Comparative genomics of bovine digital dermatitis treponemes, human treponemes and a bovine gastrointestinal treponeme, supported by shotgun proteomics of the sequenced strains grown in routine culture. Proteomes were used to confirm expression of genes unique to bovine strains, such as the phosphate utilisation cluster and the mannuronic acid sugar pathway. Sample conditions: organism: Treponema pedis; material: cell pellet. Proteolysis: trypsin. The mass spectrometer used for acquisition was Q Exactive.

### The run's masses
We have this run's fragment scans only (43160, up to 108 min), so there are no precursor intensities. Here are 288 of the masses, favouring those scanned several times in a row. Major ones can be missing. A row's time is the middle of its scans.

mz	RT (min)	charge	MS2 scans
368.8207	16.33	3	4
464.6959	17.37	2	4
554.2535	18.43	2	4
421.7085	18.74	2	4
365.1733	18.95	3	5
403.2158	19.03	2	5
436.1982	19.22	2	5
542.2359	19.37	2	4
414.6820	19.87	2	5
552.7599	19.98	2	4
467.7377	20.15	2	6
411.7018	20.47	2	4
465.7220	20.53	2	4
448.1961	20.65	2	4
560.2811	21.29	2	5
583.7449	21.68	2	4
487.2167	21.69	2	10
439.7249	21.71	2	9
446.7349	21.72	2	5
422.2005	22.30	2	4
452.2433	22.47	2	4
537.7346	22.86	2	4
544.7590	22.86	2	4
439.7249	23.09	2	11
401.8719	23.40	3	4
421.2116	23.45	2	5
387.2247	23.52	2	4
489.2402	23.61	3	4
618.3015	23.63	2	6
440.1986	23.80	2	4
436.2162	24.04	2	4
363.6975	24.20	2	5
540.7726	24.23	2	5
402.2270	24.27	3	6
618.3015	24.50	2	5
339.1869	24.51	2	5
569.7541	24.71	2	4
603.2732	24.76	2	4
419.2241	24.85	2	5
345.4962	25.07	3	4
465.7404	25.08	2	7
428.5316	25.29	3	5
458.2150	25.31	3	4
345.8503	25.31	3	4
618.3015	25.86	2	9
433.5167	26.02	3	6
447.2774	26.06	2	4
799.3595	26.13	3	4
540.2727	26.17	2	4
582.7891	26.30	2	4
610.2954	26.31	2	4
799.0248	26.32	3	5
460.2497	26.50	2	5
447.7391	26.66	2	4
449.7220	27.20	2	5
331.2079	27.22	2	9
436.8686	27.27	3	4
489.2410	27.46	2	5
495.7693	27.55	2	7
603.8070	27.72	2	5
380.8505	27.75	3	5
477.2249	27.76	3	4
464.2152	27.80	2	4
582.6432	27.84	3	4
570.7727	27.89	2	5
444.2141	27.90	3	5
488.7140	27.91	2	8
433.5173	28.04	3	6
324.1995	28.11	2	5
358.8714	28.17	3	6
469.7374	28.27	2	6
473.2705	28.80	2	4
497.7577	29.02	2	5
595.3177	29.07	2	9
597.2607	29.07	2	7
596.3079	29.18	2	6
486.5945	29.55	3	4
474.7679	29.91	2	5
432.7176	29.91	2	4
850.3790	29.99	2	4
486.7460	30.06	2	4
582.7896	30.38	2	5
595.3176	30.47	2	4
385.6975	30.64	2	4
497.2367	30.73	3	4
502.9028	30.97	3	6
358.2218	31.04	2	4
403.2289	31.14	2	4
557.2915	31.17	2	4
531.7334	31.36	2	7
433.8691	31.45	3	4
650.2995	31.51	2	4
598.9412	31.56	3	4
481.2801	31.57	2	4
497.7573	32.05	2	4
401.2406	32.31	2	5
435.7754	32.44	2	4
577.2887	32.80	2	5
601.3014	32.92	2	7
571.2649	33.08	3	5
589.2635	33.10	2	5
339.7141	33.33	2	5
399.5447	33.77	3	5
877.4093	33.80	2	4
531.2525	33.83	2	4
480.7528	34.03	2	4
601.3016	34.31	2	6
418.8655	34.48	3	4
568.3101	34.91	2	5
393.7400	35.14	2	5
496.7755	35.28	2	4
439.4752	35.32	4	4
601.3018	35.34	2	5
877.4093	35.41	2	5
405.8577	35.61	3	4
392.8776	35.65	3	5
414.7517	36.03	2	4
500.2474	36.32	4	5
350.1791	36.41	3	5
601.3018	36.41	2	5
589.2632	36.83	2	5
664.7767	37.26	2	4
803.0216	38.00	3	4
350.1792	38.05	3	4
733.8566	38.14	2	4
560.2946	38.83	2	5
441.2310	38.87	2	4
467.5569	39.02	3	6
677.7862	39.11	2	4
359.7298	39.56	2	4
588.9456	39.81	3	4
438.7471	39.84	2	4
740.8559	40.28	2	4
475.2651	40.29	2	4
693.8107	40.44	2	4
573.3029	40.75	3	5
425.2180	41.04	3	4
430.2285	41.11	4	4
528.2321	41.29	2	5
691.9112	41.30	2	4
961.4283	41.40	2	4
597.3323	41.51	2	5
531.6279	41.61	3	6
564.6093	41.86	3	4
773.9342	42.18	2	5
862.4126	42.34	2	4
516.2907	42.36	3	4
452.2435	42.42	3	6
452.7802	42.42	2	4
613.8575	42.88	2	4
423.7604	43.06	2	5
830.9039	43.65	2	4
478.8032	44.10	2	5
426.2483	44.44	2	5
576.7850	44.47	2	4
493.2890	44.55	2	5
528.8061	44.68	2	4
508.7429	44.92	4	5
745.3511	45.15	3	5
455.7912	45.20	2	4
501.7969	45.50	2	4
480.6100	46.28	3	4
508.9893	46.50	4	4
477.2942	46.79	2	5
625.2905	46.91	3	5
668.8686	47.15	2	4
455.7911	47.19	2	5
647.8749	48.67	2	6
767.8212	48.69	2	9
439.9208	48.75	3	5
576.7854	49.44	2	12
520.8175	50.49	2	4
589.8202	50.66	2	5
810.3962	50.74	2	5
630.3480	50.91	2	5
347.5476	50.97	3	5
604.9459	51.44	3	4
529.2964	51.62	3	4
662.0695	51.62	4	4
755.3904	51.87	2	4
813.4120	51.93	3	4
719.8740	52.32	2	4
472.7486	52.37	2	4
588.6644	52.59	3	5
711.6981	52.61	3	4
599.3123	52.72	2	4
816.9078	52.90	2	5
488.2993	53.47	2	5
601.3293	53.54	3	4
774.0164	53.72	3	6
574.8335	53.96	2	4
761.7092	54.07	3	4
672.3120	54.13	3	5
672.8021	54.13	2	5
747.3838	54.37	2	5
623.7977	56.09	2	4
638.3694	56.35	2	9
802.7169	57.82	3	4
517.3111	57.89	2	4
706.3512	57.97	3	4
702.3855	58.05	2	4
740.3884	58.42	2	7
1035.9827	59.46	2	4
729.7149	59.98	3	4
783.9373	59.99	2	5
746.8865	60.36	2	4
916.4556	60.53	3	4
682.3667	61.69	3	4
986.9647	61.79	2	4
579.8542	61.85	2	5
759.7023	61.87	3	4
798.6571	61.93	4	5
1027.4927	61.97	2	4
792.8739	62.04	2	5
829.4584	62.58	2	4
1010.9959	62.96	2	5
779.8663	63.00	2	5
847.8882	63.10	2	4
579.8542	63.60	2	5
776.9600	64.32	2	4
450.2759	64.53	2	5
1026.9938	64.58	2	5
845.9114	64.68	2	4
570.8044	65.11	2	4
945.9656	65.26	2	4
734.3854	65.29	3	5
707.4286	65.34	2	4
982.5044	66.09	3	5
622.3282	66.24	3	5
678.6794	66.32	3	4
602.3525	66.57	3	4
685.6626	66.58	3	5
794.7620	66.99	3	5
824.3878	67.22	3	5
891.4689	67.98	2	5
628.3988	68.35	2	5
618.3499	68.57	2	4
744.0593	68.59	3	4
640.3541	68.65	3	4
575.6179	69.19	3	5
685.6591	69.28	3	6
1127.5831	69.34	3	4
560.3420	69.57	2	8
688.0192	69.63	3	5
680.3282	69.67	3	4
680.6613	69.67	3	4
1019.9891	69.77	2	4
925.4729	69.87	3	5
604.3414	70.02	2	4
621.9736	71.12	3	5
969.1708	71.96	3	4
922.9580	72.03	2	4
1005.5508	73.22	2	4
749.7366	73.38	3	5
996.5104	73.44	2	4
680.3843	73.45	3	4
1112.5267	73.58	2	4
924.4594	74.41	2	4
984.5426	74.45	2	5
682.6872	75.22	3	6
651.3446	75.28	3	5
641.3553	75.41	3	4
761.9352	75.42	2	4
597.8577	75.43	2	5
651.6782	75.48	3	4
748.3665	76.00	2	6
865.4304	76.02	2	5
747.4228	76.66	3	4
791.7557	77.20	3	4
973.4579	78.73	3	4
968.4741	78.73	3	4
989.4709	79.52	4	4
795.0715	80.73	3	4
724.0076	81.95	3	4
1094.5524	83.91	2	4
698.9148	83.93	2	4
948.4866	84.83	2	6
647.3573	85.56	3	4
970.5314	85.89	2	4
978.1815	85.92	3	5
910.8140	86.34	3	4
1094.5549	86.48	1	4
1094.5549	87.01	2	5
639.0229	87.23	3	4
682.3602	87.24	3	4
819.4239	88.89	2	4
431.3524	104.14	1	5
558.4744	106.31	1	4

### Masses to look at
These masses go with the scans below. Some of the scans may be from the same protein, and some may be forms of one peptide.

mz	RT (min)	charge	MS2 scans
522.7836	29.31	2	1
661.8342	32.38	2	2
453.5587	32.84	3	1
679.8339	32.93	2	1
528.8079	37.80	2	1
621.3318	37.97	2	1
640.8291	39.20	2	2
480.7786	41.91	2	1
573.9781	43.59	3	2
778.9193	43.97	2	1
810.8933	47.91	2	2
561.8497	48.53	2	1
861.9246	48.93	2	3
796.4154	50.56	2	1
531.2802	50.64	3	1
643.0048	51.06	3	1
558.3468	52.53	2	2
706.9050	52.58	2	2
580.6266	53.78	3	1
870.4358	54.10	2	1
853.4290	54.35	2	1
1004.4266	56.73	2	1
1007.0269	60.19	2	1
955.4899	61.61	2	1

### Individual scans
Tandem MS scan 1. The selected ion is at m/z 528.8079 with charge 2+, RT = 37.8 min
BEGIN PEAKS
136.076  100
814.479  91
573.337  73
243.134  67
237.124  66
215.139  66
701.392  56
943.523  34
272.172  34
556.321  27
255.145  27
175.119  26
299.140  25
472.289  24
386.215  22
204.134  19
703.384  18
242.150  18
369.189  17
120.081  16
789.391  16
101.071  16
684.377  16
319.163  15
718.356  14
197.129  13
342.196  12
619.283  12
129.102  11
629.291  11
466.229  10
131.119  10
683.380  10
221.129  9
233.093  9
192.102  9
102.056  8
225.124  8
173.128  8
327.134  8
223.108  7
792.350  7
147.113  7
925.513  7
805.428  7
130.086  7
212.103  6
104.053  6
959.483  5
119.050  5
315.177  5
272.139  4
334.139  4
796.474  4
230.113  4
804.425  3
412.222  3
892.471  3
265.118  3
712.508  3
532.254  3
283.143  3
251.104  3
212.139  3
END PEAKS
Identified fragments: 814.479 (y7), 573.337 (y5), 243.134 (b2), 215.139 (a2), 701.392 (y6), 943.523 (y8), 272.172 (y2), 255.145 (y2-NH3), 175.119 (y1), 472.289 (y4), 242.150 (internal LQ), 101.071 (imm Q), 342.196 (y6-H2O 2+), 683.380 (y6-H2O), 102.056 (imm E), 225.124 (b2-H2O), 925.513 (y8-H2O), 212.103 (internal QT-H2O), 796.474 (y7-H2O), 230.113 (internal QT)
Best hit: IELQTSIPR [0.99]
Protein: Elongation factor G (TPE_1984, S6A120, Treponema pedis)

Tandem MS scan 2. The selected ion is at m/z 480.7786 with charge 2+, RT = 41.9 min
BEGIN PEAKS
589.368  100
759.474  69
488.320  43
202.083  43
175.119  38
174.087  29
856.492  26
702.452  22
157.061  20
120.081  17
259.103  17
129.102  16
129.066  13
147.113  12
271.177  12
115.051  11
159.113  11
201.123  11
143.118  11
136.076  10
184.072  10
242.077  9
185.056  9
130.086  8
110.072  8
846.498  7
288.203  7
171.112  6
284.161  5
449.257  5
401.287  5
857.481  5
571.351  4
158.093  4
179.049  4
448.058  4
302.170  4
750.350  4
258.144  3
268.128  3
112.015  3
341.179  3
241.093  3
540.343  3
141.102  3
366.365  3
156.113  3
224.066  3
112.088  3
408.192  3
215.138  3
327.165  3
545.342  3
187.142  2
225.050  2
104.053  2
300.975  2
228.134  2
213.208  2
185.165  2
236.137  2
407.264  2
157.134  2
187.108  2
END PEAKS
Identified fragments: 589.368 (y5), 759.474 (y7), 488.320 (y4), 202.083 (b2), 175.119 (y1), 174.087 (a2), 702.452 (y6), 259.103 (b3), 271.177 (y2-NH3), 201.123 (internal SL), 143.118 (internal GL-CO), 184.072 (b2-H2O), 242.077 (b3-NH3), 185.056 (b2-NH3), 846.498 (y8), 288.203 (y2), 171.112 (internal GL), 284.161 (internal LTS-H2O), 401.287 (y3), 571.351 (y5-H2O), 158.093 (y1-NH3), 302.170 (internal LTS), 258.144 (internal SGL), 241.093 (b3-H2O), 112.088 (imm R-NH3), 215.138 (internal LT)
Best hit: NSGLTSLLR [0.99]
Protein: Elongation factor G (TPE_1984, S6A120, Treponema pedis)

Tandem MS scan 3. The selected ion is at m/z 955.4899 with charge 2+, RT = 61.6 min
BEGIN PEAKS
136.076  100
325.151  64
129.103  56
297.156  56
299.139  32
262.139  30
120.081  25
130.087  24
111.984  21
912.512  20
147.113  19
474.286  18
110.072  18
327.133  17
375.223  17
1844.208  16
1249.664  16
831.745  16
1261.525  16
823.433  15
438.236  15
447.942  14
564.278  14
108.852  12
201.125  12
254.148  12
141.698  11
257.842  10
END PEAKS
Identified fragments: 325.151 (b3), 129.103 (y1-H2O), 297.156 (a3), 262.139 (y2), 130.087 (y1-NH3), 912.512 (y8), 147.113 (y1), 474.286 (y4), 110.072 (imm H), 375.223 (y3), 438.236 (b4), 564.278 (b6-H2O), 201.125 (internal LS)
Best hit: [Gln->pyro-Glu]-QNVLSGMGDLHTSIVLDK [0.90]
Protein: Elongation factor G (TPE_1984, S6A120, Treponema pedis)

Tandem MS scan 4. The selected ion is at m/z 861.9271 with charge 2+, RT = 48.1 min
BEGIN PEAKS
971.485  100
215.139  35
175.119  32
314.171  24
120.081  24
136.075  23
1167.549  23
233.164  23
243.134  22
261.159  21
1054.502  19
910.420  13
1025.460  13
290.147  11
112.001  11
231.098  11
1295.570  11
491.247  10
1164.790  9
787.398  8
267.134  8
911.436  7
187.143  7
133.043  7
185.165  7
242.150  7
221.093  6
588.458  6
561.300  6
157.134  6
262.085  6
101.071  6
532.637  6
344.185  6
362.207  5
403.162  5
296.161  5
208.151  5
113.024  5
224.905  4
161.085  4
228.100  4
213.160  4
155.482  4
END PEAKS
Identified fragments: 971.485 (y9), 175.119 (y1), 120.081 (imm F), 233.164 (a2), 261.159 (b2), 491.247 (b4), 787.398 (y7), 561.300 (y5), 344.185 (internal ITE), 362.207 (b3)
Best hit: FITEIM[Oxidation]PSPEGSLER as its M+1 isotope [0.99]
Protein: Elongation factor G (TPE_1984, S6A120, Treponema pedis)

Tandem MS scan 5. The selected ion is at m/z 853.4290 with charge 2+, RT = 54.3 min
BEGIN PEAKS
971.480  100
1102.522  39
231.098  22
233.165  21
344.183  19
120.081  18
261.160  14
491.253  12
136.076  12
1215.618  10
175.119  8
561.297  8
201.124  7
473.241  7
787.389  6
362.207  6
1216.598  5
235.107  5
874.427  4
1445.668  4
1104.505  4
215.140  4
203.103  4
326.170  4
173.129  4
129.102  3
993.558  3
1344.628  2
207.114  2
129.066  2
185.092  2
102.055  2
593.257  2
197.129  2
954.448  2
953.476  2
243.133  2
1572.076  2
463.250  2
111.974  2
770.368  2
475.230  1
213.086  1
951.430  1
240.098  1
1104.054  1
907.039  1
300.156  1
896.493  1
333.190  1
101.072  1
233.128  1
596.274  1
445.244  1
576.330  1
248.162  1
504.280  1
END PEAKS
Identified fragments: 971.480 (y9), 1102.522 (y10), 231.098 (internal TE), 233.165 (a2), 344.183 (internal ITE), 120.081 (imm F), 261.160 (b2), 491.253 (b4), 1215.618 (y11), 175.119 (y1), 561.297 (y5), 201.124 (internal SL), 473.241 (b4-H2O), 787.389 (y7), 362.207 (b3), 874.427 (y8), 1445.668 (y13), 215.140 (internal IT), 203.103 (internal TE-CO), 326.170 (internal ITE-H2O), 173.129 (internal SL-CO), 1344.628 (y12), 185.092 (internal PS), 102.055 (imm E), 197.129 (internal IT-H2O), 954.448 (y9-NH3), 953.476 (y9-H2O), 243.133 (internal EI), 770.368 (y7-NH3), 213.086 (internal TE-H2O), 504.280 (y4)
Best hit: FITEIMPSPEGSLER [0.99]
Protein: Elongation factor G (TPE_1984, S6A120, Treponema pedis)

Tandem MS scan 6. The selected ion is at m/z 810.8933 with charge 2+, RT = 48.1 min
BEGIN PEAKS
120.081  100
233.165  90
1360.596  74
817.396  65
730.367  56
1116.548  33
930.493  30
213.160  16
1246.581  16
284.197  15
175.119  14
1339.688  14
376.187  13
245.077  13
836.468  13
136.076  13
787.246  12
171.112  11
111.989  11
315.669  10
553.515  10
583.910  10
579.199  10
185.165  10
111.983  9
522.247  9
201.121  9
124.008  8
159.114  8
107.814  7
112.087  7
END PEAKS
Identified fragments: 120.081 (imm F), 233.165 (a2), 1360.596 (y12), 817.396 (y7), 730.367 (y6), 1116.548 (y10), 930.493 (y8), 175.119 (y1), 376.187 (b3), 245.077 (internal DE), 201.121 (internal LS), 112.087 (imm R-NH3)
Best hit: FIDEGELSPEEISR [0.99]
Protein: Elongation factor G (TPE_1984, S6A120, Treponema pedis)

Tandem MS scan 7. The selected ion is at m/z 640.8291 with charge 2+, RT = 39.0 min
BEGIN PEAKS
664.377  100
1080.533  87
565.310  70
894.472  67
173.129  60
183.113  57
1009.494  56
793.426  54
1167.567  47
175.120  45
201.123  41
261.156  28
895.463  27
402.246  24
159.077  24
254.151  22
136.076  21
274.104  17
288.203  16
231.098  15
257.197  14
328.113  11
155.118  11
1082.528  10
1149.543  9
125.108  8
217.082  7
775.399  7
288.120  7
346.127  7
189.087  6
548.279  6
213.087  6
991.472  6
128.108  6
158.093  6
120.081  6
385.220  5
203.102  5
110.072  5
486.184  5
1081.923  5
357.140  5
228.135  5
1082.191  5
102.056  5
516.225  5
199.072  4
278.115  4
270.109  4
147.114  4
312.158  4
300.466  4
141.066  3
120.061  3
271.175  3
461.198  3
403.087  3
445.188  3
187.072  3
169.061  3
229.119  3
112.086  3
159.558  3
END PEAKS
Identified fragments: 664.377 (y5), 1080.533 (y9), 565.310 (y4), 894.472 (y7), 173.129 (a2), 183.113 (b2-H2O), 1009.494 (y8), 793.426 (y6), 1167.567 (y10), 175.120 (y1), 201.123 (b2), 402.246 (y3), 159.077 (internal SA), 254.151 (b3-H2O), 136.076 (imm Y), 274.104 (internal SAD), 288.203 (y2), 231.098 (internal TE), 328.113 (internal DTE-H2O), 1149.543 (y10-H2O), 217.082 (internal DT), 288.120 (internal ADT), 346.127 (internal DTE), 189.087 (internal DT-CO), 548.279 (y4-NH3), 213.087 (internal TE-H2O), 158.093 (y1-NH3), 385.220 (y3-NH3), 203.102 (internal TE-CO), 228.135 (internal NL), 102.056 (imm E), 199.072 (internal DT-H2O), 278.115 (internal YN), 270.109 (internal ADT-H2O), 141.066 (internal SA-H2O), 271.175 (y2-NH3), 187.072 (internal AD), 229.119 (internal EV), 112.086 (imm R-NH3)
Best hit: LSADTEVYNLR [0.99]
Protein: Elongation factor G (TPE_1984, S6A120, Treponema pedis)

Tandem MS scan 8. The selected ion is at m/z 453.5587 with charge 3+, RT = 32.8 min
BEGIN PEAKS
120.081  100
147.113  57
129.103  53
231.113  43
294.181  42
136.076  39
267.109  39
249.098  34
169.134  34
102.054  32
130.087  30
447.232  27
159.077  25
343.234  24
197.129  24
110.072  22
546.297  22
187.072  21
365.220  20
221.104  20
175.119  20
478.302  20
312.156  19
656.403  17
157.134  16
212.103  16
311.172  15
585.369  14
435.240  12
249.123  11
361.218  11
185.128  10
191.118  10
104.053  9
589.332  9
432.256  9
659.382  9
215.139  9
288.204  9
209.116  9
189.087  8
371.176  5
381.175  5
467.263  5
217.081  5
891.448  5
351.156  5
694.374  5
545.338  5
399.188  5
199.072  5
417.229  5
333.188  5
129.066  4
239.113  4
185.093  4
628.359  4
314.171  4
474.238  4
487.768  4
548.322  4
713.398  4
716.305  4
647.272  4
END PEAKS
Identified fragments: 120.081 (imm F), 147.113 (y1), 129.103 (y1-H2O), 294.181 (y2), 267.109 (b2), 249.098 (b2-H2O), 102.054 (a1), 130.087 (y1-NH3), 110.072 (imm H), 365.220 (y3), 478.302 (y4), 312.156 (internal PVD), 589.332 (y5-H2O), 694.374 (y6), 399.188 (internal PVDS), 239.113 (a2), 314.171 (internal ELA), 647.272 (b6-H2O)
Best hit: EHPVDSSELAFK [0.99]
Protein: Elongation factor G (TPE_1984, S6A120, Treponema pedis)
Another precursor seems to contribute: VKPNVYIVNTGR [z=3] - 175.119 (y1), 333.188 (y3), 447.232 (y4), 546.297 (y5), 659.382 (y6)

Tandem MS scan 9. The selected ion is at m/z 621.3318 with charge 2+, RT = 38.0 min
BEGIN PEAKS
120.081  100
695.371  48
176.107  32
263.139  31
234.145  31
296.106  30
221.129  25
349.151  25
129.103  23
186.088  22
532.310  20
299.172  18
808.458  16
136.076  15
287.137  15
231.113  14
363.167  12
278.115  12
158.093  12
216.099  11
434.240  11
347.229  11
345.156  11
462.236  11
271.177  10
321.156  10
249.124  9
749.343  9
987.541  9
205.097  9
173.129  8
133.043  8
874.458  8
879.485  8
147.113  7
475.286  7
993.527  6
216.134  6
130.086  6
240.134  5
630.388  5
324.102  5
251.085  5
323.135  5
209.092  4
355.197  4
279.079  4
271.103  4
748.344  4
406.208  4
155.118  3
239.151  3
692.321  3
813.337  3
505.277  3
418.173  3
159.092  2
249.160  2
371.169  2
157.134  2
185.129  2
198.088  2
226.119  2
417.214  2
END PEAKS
Identified fragments: 120.081 (imm F), 695.371 (y7), 234.145 (y2), 221.129 (a2), 349.151 (internal YGGA), 129.103 (y1-H2O), 186.088 (internal NA), 532.310 (y6), 299.172 (internal NAI), 808.458 (y8), 136.076 (imm Y), 287.137 (internal TNA), 231.113 (b2-H2O), 363.167 (b3), 278.115 (internal YGG), 158.093 (internal NA-CO), 216.099 (internal TN), 347.229 (y3), 345.156 (b3-H2O), 462.236 (internal NAIY), 249.124 (b2), 879.485 (y9), 147.113 (y1), 475.286 (y5), 216.134 (y2-H2O), 130.086 (y1-NH3), 157.134 (internal AI-CO), 185.129 (internal AI), 198.088 (internal TN-H2O)
Best hit: FTNAIYGGAISK [0.99]
Protein: Elongation factor G (TPE_1984, S6A120, Treponema pedis)

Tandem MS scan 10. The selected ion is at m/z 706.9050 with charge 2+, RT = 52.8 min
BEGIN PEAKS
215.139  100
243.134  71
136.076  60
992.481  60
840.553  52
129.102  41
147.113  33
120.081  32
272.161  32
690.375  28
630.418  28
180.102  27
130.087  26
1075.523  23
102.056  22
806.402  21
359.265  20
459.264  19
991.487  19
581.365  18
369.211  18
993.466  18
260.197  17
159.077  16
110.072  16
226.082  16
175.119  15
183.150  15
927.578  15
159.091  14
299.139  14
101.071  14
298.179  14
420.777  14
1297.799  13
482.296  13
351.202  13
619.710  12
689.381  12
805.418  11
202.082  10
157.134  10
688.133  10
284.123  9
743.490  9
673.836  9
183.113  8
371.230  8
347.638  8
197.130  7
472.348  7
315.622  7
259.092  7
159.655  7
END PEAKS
Identified fragments: 215.139 (a2), 243.134 (b2), 840.553 (y8), 129.102 (y1-H2O), 147.113 (y1), 272.161 (internal LSA), 630.418 (y6), 130.087 (y1-NH3), 102.056 (imm E), 359.265 (y3), 581.365 (internal PLSAIV), 369.211 (internal PLSA), 260.197 (y2), 927.578 (y9), 420.777 (y8 2+), 482.296 (internal PLSAI), 371.230 (internal SAIV), 472.348 (y4)
Best hit: LEENSPLSAIVIK [0.99]
Protein: Elongation factor G (TPE_1984, S6A120, Treponema pedis)

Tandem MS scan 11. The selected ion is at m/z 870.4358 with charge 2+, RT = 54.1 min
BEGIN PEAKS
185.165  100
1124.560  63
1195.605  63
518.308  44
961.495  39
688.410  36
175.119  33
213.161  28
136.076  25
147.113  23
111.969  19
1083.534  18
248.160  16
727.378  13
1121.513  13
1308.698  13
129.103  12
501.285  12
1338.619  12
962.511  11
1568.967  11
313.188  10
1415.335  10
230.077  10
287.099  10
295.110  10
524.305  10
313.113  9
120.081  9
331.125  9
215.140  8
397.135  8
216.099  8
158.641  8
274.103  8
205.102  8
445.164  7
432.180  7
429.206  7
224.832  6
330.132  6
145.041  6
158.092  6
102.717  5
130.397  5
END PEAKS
Identified fragments: 1124.560 (y10), 1195.605 (y11), 518.308 (y4), 961.495 (y9), 688.410 (y6), 175.119 (y1), 136.076 (imm Y), 1308.698 (y12), 501.285 (y4-NH3), 230.077 (internal ND), 313.113 (b3-H2O), 120.081 (imm F), 331.125 (b3), 215.140 (internal TL), 216.099 (b2), 274.103 (internal SAD), 432.180 (b4), 158.092 (y1-NH3)
Best hit: TNDTLAYSADAVPFVR [0.99]
Protein: Elongation factor G (TPE_1984, S6A120, Treponema pedis)

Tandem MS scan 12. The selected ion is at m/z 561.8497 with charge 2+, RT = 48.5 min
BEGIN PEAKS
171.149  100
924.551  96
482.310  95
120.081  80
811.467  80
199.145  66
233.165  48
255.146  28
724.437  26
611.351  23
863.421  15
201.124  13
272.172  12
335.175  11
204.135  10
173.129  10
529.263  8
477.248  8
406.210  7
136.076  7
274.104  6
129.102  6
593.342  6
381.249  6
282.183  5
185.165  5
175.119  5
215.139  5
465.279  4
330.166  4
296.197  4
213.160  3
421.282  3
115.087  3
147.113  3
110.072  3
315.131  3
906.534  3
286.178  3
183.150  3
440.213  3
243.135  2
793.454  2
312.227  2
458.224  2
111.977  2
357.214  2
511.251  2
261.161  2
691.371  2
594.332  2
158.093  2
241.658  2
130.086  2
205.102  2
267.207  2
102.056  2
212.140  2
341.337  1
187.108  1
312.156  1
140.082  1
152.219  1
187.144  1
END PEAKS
Identified fragments: 171.149 (a2), 924.551 (y8), 482.310 (y4), 811.467 (y7), 199.145 (b2), 255.146 (y2-NH3), 724.437 (y6), 611.351 (y5), 201.124 (internal LS), 272.172 (y2), 173.129 (internal LS-CO), 593.342 (y5-H2O), 381.249 (b4-H2O), 185.165 (internal VL-CO), 175.119 (y1), 215.139 (internal IE-CO), 465.279 (y4-NH3), 330.166 (internal SIE), 213.160 (internal VL), 906.534 (y8-H2O), 243.135 (internal IE), 793.454 (y7-H2O), 312.227 (b3), 594.332 (y5-NH3), 158.093 (y1-NH3), 102.056 (imm E), 312.156 (internal SIE-H2O)
Best hit: VVLSIEPLPR [0.99]
Protein: Elongation factor G (TPE_1984, S6A120, Treponema pedis)

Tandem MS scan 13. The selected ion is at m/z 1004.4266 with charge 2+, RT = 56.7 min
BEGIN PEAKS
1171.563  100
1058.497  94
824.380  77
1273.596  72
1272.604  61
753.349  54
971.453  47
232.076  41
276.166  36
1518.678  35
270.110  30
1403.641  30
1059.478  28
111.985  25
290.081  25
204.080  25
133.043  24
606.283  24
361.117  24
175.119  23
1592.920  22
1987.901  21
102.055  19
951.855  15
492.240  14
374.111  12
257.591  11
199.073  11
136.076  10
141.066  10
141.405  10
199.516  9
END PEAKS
Identified fragments: 1171.563 (y10), 1058.497 (y9), 824.380 (y7), 1272.604 (y11), 753.349 (y6), 971.453 (y8), 232.076 (b2), 276.166 (y2), 1518.678 (y13), 1403.641 (y12), 290.081 (internal C[Carbamidomethyl]E), 204.080 (a2), 133.043 (imm C(cam)), 606.283 (y5), 361.117 (b3), 175.119 (y1), 102.055 (imm E), 492.240 (y4)
Best hit: AC[Carbamidomethyl]EEDMTLSFAFNSETR [0.99]
Protein: Elongation factor G (TPE_1984, S6A120, Treponema pedis)

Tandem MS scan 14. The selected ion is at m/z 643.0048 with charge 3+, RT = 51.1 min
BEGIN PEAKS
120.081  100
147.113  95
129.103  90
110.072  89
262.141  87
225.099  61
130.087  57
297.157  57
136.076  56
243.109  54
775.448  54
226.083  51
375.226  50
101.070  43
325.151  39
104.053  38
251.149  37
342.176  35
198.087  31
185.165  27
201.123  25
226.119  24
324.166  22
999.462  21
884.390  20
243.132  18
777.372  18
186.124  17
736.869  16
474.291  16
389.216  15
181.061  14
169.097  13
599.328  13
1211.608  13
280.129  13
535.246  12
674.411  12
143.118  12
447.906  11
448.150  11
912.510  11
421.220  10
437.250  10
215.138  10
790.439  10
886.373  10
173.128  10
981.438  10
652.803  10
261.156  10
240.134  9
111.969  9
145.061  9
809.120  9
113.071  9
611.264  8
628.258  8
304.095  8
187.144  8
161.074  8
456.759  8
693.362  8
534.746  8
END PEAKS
Compared with scan 3, the neutral mass is about 17.03 Da heavier. Recurring here: that scan's y1, y2, y3, y4 and y8. Shifted by that mass: scan 3's b3 to 342.176.
Identified fragments: 147.113 (y1), 129.103 (y1-H2O), 110.072 (imm H), 262.141 (y2), 225.099 (b2-H2O), 130.087 (y1-NH3), 243.109 (b2), 775.448 (y7), 226.083 (b2-NH3), 375.226 (y3), 101.070 (a1), 325.151 (b3-NH3), 104.053 (imm M), 251.149 (internal LH), 342.176 (b3), 201.123 (internal LS), 324.166 (b3-H2O), 884.390 (b9-H2O), 736.869 (y14 2+), 474.291 (y4), 599.328 (y11 2+), 674.411 (y6), 912.510 (y8), 437.250 (b4-H2O), 173.128 (internal LS-CO), 145.061 (internal SG), 304.095 (internal MGD), 456.759 (y8 2+), 693.362 (y13 2+)
Best hit: QNVLSGMGDLHTSIVLDK [0.99]
Protein: Elongation factor G (TPE_1984, S6A120, Treponema pedis)

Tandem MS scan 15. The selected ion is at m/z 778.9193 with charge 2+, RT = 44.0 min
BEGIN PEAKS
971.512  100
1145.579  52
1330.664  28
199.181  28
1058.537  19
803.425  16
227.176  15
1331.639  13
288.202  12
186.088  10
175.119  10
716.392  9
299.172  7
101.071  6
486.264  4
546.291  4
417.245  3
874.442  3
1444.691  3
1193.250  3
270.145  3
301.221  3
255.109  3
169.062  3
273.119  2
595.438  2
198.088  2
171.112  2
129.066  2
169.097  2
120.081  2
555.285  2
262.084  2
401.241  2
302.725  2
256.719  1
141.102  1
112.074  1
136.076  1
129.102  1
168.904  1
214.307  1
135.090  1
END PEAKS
Identified fragments: 971.512 (y9), 1145.579 (y11), 1330.664 (y13), 199.181 (a2), 1058.537 (y10), 803.425 (y7), 227.176 (b2), 288.202 (y2), 186.088 (internal GQ), 175.119 (y1), 716.392 (y6), 299.172 (internal LGQ), 101.071 (imm Q), 486.264 (y9 2+), 546.291 (y4), 417.245 (y3), 255.109 (internal GQS-H2O), 273.119 (internal GQS), 171.112 (internal LG), 169.097 (internal PA), 141.102 (internal PA-CO)
Best hit: ILGQSSPASGIEEIR [0.99]
Protein: Elongation factor G (TPE_1984, S6A120, Treponema pedis)

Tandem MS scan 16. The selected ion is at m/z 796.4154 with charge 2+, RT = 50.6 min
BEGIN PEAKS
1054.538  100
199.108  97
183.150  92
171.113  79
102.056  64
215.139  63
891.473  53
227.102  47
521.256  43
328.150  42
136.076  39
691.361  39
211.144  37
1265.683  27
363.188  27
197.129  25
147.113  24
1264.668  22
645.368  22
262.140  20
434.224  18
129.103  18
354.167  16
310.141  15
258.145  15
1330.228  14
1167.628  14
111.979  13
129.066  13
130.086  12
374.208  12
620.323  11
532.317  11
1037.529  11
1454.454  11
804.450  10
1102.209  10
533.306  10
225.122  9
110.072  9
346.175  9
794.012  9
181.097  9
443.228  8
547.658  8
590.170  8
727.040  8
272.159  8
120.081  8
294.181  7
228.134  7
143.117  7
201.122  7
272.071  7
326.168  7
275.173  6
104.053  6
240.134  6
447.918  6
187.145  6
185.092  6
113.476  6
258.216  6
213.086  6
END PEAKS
Identified fragments: 1054.538 (y10), 199.108 (b2), 183.150 (internal PI-CO), 171.113 (a2), 102.056 (imm E), 891.473 (y9), 227.102 (internal PE), 521.256 (y5), 328.150 (b3), 136.076 (imm Y), 691.361 (y7), 211.144 (internal PI), 363.188 (y3), 147.113 (y1), 1264.668 (y12), 262.140 (y2), 434.224 (y4), 129.103 (y1-H2O), 310.141 (b3-H2O), 258.145 (internal AVS), 1167.628 (y11), 130.086 (y1-NH3), 374.208 (internal PIY), 620.323 (y6), 1037.529 (y10-NH3), 804.450 (y8), 181.097 (b2-H2O), 272.159 (internal SLA), 201.122 (internal SL), 240.134 (internal AVS-H2O)
Best hit: TPEPIYSLAVSATDK [0.99]
Protein: Elongation factor G (TPE_1984, S6A120, Treponema pedis)

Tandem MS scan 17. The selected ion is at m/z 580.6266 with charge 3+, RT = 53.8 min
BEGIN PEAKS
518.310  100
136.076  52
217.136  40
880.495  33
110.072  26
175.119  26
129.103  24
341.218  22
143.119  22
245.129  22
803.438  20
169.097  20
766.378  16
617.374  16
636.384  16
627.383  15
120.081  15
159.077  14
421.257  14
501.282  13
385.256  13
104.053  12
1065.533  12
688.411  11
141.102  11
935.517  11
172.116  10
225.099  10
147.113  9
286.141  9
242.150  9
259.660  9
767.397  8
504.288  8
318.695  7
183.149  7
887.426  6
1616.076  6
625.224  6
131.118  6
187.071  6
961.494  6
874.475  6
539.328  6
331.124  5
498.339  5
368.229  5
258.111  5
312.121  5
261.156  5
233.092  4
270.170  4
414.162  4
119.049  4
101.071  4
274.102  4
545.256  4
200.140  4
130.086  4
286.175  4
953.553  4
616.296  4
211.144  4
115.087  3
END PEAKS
Same neutral mass as scan 11, at another charge and at about the same time. The peaks in common include scan 11's b3, y1, y4, y6 and y9.
Identified fragments: 518.310 (y4), 136.076 (imm Y), 175.119 (y1), 803.438 (y7), 617.374 (y5), 120.081 (imm F), 421.257 (y3), 501.282 (y4-NH3), 688.411 (y6), 286.141 (internal DAV), 259.660 (y4 2+), 961.494 (y9), 874.475 (y8), 331.124 (b3), 414.162 (b4-H2O), 274.102 (internal SAD), 545.256 (b5), 286.175 (internal TLA), 616.296 (b6)
Best hit: TNDTLAYSADAVPFVR [0.99]
Protein: Elongation factor G (TPE_1984, S6A120, Treponema pedis)

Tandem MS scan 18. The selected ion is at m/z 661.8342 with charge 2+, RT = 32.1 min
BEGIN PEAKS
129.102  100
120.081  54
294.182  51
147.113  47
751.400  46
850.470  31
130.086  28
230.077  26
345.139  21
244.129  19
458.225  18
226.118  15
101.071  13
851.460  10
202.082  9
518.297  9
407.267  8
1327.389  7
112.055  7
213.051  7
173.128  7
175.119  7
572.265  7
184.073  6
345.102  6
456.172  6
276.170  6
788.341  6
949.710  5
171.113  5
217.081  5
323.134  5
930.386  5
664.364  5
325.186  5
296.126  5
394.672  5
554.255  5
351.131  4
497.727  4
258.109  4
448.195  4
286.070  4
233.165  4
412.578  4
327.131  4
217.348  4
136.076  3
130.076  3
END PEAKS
Identified fragments: 129.102 (y1-H2O), 120.081 (imm F), 294.182 (y2), 147.113 (y1), 751.400 (y6), 850.470 (y7), 130.086 (y1-NH3), 230.077 (b2), 345.139 (internal SEQ), 244.129 (internal DK), 458.225 (internal DDKV), 101.071 (imm Q), 202.082 (a2), 518.297 (y4-NH3), 407.267 (y3), 213.051 (b2-NH3), 572.265 (b5), 345.102 (b3), 456.172 (b4-NH3), 276.170 (y2-H2O), 788.341 (b7), 217.081 (internal SE), 664.364 (y5), 394.672 (b7 2+), 554.255 (b5-H2O), 258.109 (internal EQ), 327.131 (internal SEQ-H2O)
Best hit: NDDKVSEQLFK [0.99]
Protein: Elongation factor G (TPE_1984, S6A120, Treponema pedis)

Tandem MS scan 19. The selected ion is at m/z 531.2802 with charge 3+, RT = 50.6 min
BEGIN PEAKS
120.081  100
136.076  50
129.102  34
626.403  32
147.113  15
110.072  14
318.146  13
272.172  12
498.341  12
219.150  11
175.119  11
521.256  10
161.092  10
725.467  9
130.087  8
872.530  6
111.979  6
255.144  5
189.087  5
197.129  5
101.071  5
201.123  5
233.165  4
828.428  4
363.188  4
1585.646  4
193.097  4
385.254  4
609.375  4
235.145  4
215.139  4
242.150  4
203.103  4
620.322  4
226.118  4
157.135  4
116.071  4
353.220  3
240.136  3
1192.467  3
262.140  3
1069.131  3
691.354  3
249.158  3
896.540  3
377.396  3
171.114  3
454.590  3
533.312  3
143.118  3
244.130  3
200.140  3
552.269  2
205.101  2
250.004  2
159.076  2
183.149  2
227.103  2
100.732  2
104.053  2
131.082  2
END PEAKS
The same neutral mass as scan 16, in a different charge state and at about the same time. Recurring here: that scan's y1, y2, y3, y5, y6 and y7.
Identified fragments: 136.076 (imm Y), 129.102 (y1-H2O), 147.113 (y1), 521.256 (y5), 130.087 (y1-NH3), 363.188 (y3), 620.322 (y6), 262.140 (y2), 691.354 (y7), 171.114 (a2), 244.130 (y2-H2O)
Best hit: TPEPIYSLAVSATDK [0.90]
Protein: Elongation factor G (TPE_1984, S6A120, Treponema pedis)
Another precursor seems to contribute: TSFVQLIPR [z=2] - 175.119 (y1), 189.087 (b2), 272.172 (y2), 385.254 (y3), 498.341 (y4), 626.403 (y5), 725.467 (y6), 872.530 (y7)

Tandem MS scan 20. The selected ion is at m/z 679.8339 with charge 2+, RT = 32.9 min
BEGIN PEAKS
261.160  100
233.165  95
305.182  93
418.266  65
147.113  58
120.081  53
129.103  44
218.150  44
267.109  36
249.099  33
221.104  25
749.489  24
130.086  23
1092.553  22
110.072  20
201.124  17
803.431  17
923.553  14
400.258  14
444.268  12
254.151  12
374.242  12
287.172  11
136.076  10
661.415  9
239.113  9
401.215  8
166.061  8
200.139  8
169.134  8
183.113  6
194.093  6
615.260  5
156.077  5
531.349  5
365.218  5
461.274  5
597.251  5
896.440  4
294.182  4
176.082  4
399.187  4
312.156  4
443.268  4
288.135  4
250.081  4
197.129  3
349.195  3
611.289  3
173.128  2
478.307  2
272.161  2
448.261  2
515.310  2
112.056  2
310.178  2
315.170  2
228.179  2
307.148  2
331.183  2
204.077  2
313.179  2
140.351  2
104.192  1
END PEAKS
Same neutral mass as scan 8, at another charge and at about the same time. The peaks in common include that scan's b2, y1, y2, y3 and y4.
Identified fragments: 147.113 (y1), 120.081 (imm F), 129.103 (y1-H2O), 267.109 (b2), 249.099 (b2-H2O), 130.086 (y1-NH3), 1092.553 (y10), 110.072 (imm H), 239.113 (a2), 615.260 (internal PVDSSE), 365.218 (y3), 461.274 (y4-NH3), 896.440 (y8), 294.182 (y2), 399.187 (internal PVDS), 312.156 (internal PVD), 478.307 (y4)
Best hit: EHPVDSSELAFK [0.99]
Protein: Elongation factor G (TPE_1984, S6A120, Treponema pedis)

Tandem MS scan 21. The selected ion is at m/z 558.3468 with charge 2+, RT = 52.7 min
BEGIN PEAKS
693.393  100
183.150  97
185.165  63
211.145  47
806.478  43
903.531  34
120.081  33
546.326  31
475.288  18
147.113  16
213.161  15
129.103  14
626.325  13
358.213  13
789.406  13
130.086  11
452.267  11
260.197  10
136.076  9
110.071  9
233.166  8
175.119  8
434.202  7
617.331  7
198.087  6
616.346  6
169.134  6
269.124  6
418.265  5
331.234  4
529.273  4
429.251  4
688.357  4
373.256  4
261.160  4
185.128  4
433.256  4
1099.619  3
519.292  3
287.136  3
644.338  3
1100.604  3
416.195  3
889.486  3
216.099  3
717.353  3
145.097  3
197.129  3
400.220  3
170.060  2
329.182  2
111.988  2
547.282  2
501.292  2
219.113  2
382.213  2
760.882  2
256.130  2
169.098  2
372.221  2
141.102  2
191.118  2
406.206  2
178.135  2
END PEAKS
Identified fragments: 693.393 (y7), 183.150 (internal PL-CO), 185.165 (a2), 211.145 (internal PL), 806.478 (y8), 903.531 (y9), 120.081 (imm F), 546.326 (y6), 475.288 (y5), 147.113 (y1), 213.161 (b2), 129.103 (y1-H2O), 358.213 (internal PLF), 130.086 (y1-NH3), 452.267 (y9 2+), 260.197 (y2), 233.166 (internal LF-CO), 198.087 (internal AGS-H2O), 169.134 (internal VP-CO), 418.265 (y4), 331.234 (y3), 429.251 (internal PLFA), 261.160 (internal LF), 185.128 (internal AL), 287.136 (internal AGSA), 216.099 (internal AGS), 197.129 (internal VP), 329.182 (internal GSAL), 219.113 (internal FA), 191.118 (internal FA-CO)
Best hit: IVPLFAGSALK [0.99]
Protein: Elongation factor G (TPE_1984, S6A120, Treponema pedis)

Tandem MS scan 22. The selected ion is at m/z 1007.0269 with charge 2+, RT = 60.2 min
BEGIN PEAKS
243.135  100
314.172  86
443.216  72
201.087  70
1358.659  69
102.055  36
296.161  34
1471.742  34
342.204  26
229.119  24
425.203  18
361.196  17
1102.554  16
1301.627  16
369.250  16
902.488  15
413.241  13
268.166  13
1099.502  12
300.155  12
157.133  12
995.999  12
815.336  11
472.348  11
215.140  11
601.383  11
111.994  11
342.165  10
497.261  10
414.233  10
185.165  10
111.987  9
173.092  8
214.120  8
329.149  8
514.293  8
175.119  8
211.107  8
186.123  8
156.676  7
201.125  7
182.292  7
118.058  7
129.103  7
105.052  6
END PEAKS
Identified fragments: 243.135 (internal LE), 314.172 (b3), 443.216 (b4), 201.087 (b2), 1358.659 (y14), 102.055 (a1), 296.161 (b3-H2O), 1471.742 (y15), 342.204 (internal LEV), 229.119 (internal EV), 425.203 (b4-H2O), 1102.554 (y10), 902.488 (y8), 413.241 (internal ALEV), 472.348 (y4), 215.140 (internal LE-CO), 601.383 (y5), 173.092 (a2), 214.120 (internal AAA), 211.107 (internal EV-H2O), 201.125 (internal EV-CO), 129.103 (y1-H2O)
Best hit: EALEVLGGAAAEGDEELLVK [0.90]
Protein: Elongation factor G (TPE_1984, S6A120, Treponema pedis)

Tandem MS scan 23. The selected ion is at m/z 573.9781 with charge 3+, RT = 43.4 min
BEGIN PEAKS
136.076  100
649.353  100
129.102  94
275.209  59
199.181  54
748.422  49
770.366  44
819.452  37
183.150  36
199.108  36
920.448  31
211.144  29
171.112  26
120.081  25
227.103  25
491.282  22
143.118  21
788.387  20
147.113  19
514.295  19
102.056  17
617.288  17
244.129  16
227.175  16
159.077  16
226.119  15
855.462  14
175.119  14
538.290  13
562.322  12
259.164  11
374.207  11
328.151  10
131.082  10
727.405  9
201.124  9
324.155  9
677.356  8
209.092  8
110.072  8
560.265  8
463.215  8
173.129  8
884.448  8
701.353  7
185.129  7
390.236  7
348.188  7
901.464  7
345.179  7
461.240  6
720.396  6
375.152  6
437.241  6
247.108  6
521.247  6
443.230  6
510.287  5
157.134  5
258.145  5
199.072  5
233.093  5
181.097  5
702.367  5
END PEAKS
Compared with scan 19, this peptide measures about 128.09 Da heavier. Recurring here: scan 19's y1. Shifted by that mass: scan 19's y2 to 390.236 (y3 here), y3 to 491.282 (y4 here), y5 to 649.353 (y6 here), y6 to 748.422 (y7 here), y7 to 819.452 (y8 here).
Identified fragments: 136.076 (imm Y), 649.353 (y6), 129.102 (y1-H2O), 275.209 (y2), 748.422 (y7), 819.452 (y8), 183.150 (internal PI-CO), 199.108 (b2), 211.144 (internal PI), 171.112 (a2), 227.103 (internal PE), 491.282 (y4), 788.387 (b7), 147.113 (y1), 102.056 (imm E), 244.129 (internal DK), 159.077 (internal SA), 538.290 (b5), 562.322 (y5), 374.207 (internal PIY), 328.151 (b3), 131.082 (internal SA-CO), 201.124 (internal SL), 324.155 (internal PEP), 209.092 (internal PE-H2O), 173.129 (internal SL-CO), 701.353 (b6), 185.129 (internal LA), 390.236 (y3), 901.464 (b8), 345.179 (internal TDK), 461.240 (internal PIYS), 375.152 (internal SATD), 437.241 (internal PEPI), 510.287 (y10 2+), 157.134 (internal LA-CO), 258.145 (internal AVS), 181.097 (b2-H2O)
Best hit: TPEPIYSLAVSATDKK [0.99]
Protein: Elongation factor G (TPE_1984, S6A120, Treponema pedis)

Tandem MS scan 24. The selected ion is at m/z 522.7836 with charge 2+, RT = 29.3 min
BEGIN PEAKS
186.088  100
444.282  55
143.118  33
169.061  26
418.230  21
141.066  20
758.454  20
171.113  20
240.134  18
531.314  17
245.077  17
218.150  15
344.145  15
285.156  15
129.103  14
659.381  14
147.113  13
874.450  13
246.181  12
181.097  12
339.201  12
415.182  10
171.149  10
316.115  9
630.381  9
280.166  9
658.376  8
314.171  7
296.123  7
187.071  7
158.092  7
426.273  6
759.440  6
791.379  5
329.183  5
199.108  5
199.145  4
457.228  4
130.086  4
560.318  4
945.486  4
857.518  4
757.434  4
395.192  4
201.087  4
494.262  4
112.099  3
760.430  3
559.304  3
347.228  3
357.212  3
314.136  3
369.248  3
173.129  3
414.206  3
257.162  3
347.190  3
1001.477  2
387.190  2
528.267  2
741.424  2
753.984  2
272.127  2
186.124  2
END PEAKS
Identified fragments: none made
Best hit: unassigned

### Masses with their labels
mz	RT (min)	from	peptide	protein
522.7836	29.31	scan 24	unassigned	-
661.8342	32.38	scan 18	NDDKVSEQLFK	Elongation factor G (S6A120)
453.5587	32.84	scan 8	EHPVDSSELAFK	Elongation factor G (S6A120)
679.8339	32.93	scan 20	EHPVDSSELAFK	Elongation factor G (S6A120)
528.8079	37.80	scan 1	IELQTSIPR	Elongation factor G (S6A120)
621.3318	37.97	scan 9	FTNAIYGGAISK	Elongation factor G (S6A120)
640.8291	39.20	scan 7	LSADTEVYNLR	Elongation factor G (S6A120)
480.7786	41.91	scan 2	NSGLTSLLR	Elongation factor G (S6A120)
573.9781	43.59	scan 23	TPEPIYSLAVSATDKK	Elongation factor G (S6A120)
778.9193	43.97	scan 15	ILGQSSPASGIEEIR	Elongation factor G (S6A120)
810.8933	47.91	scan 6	FIDEGELSPEEISR	Elongation factor G (S6A120)
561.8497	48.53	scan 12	VVLSIEPLPR	Elongation factor G (S6A120)
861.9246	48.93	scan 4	FITEIM[Oxidation]PSPEGSLER as its M+1 isotope	Elongation factor G (S6A120)
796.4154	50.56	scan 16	TPEPIYSLAVSATDK	Elongation factor G (S6A120)
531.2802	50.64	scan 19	TPEPIYSLAVSATDK	Elongation factor G (S6A120)
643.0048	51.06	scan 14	QNVLSGMGDLHTSIVLDK	Elongation factor G (S6A120)
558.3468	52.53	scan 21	IVPLFAGSALK	Elongation factor G (S6A120)
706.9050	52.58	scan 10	LEENSPLSAIVIK	Elongation factor G (S6A120)
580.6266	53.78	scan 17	TNDTLAYSADAVPFVR	Elongation factor G (S6A120)
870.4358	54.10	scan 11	TNDTLAYSADAVPFVR	Elongation factor G (S6A120)
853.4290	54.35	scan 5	FITEIMPSPEGSLER	Elongation factor G (S6A120)
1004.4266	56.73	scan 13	AC[Carbamidomethyl]EEDMTLSFAFNSETR	Elongation factor G (S6A120)
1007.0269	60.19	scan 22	EALEVLGGAAAEGDEELLVK	Elongation factor G (S6A120)
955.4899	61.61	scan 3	[Gln->pyro-Glu]-QNVLSGMGDLHTSIVLDK	Elongation factor G (S6A120)

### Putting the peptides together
- Scans 1, 2, 3, 4, 5, 6, 7, 8, 9, 10, 11, 12, 13, 14, 15, 16, 17, 18, 19, 20, 21, 22 and 23: 18 peptides of Elongation factor G (TPE_1984, S6A120, Treponema pedis). These scans cover residues 204-237, 248-282, 295-307, 327-337, 377-392, 395-456, 463-471, 501-510, 516-527, 563-574 and 622-636 of its 692 residues.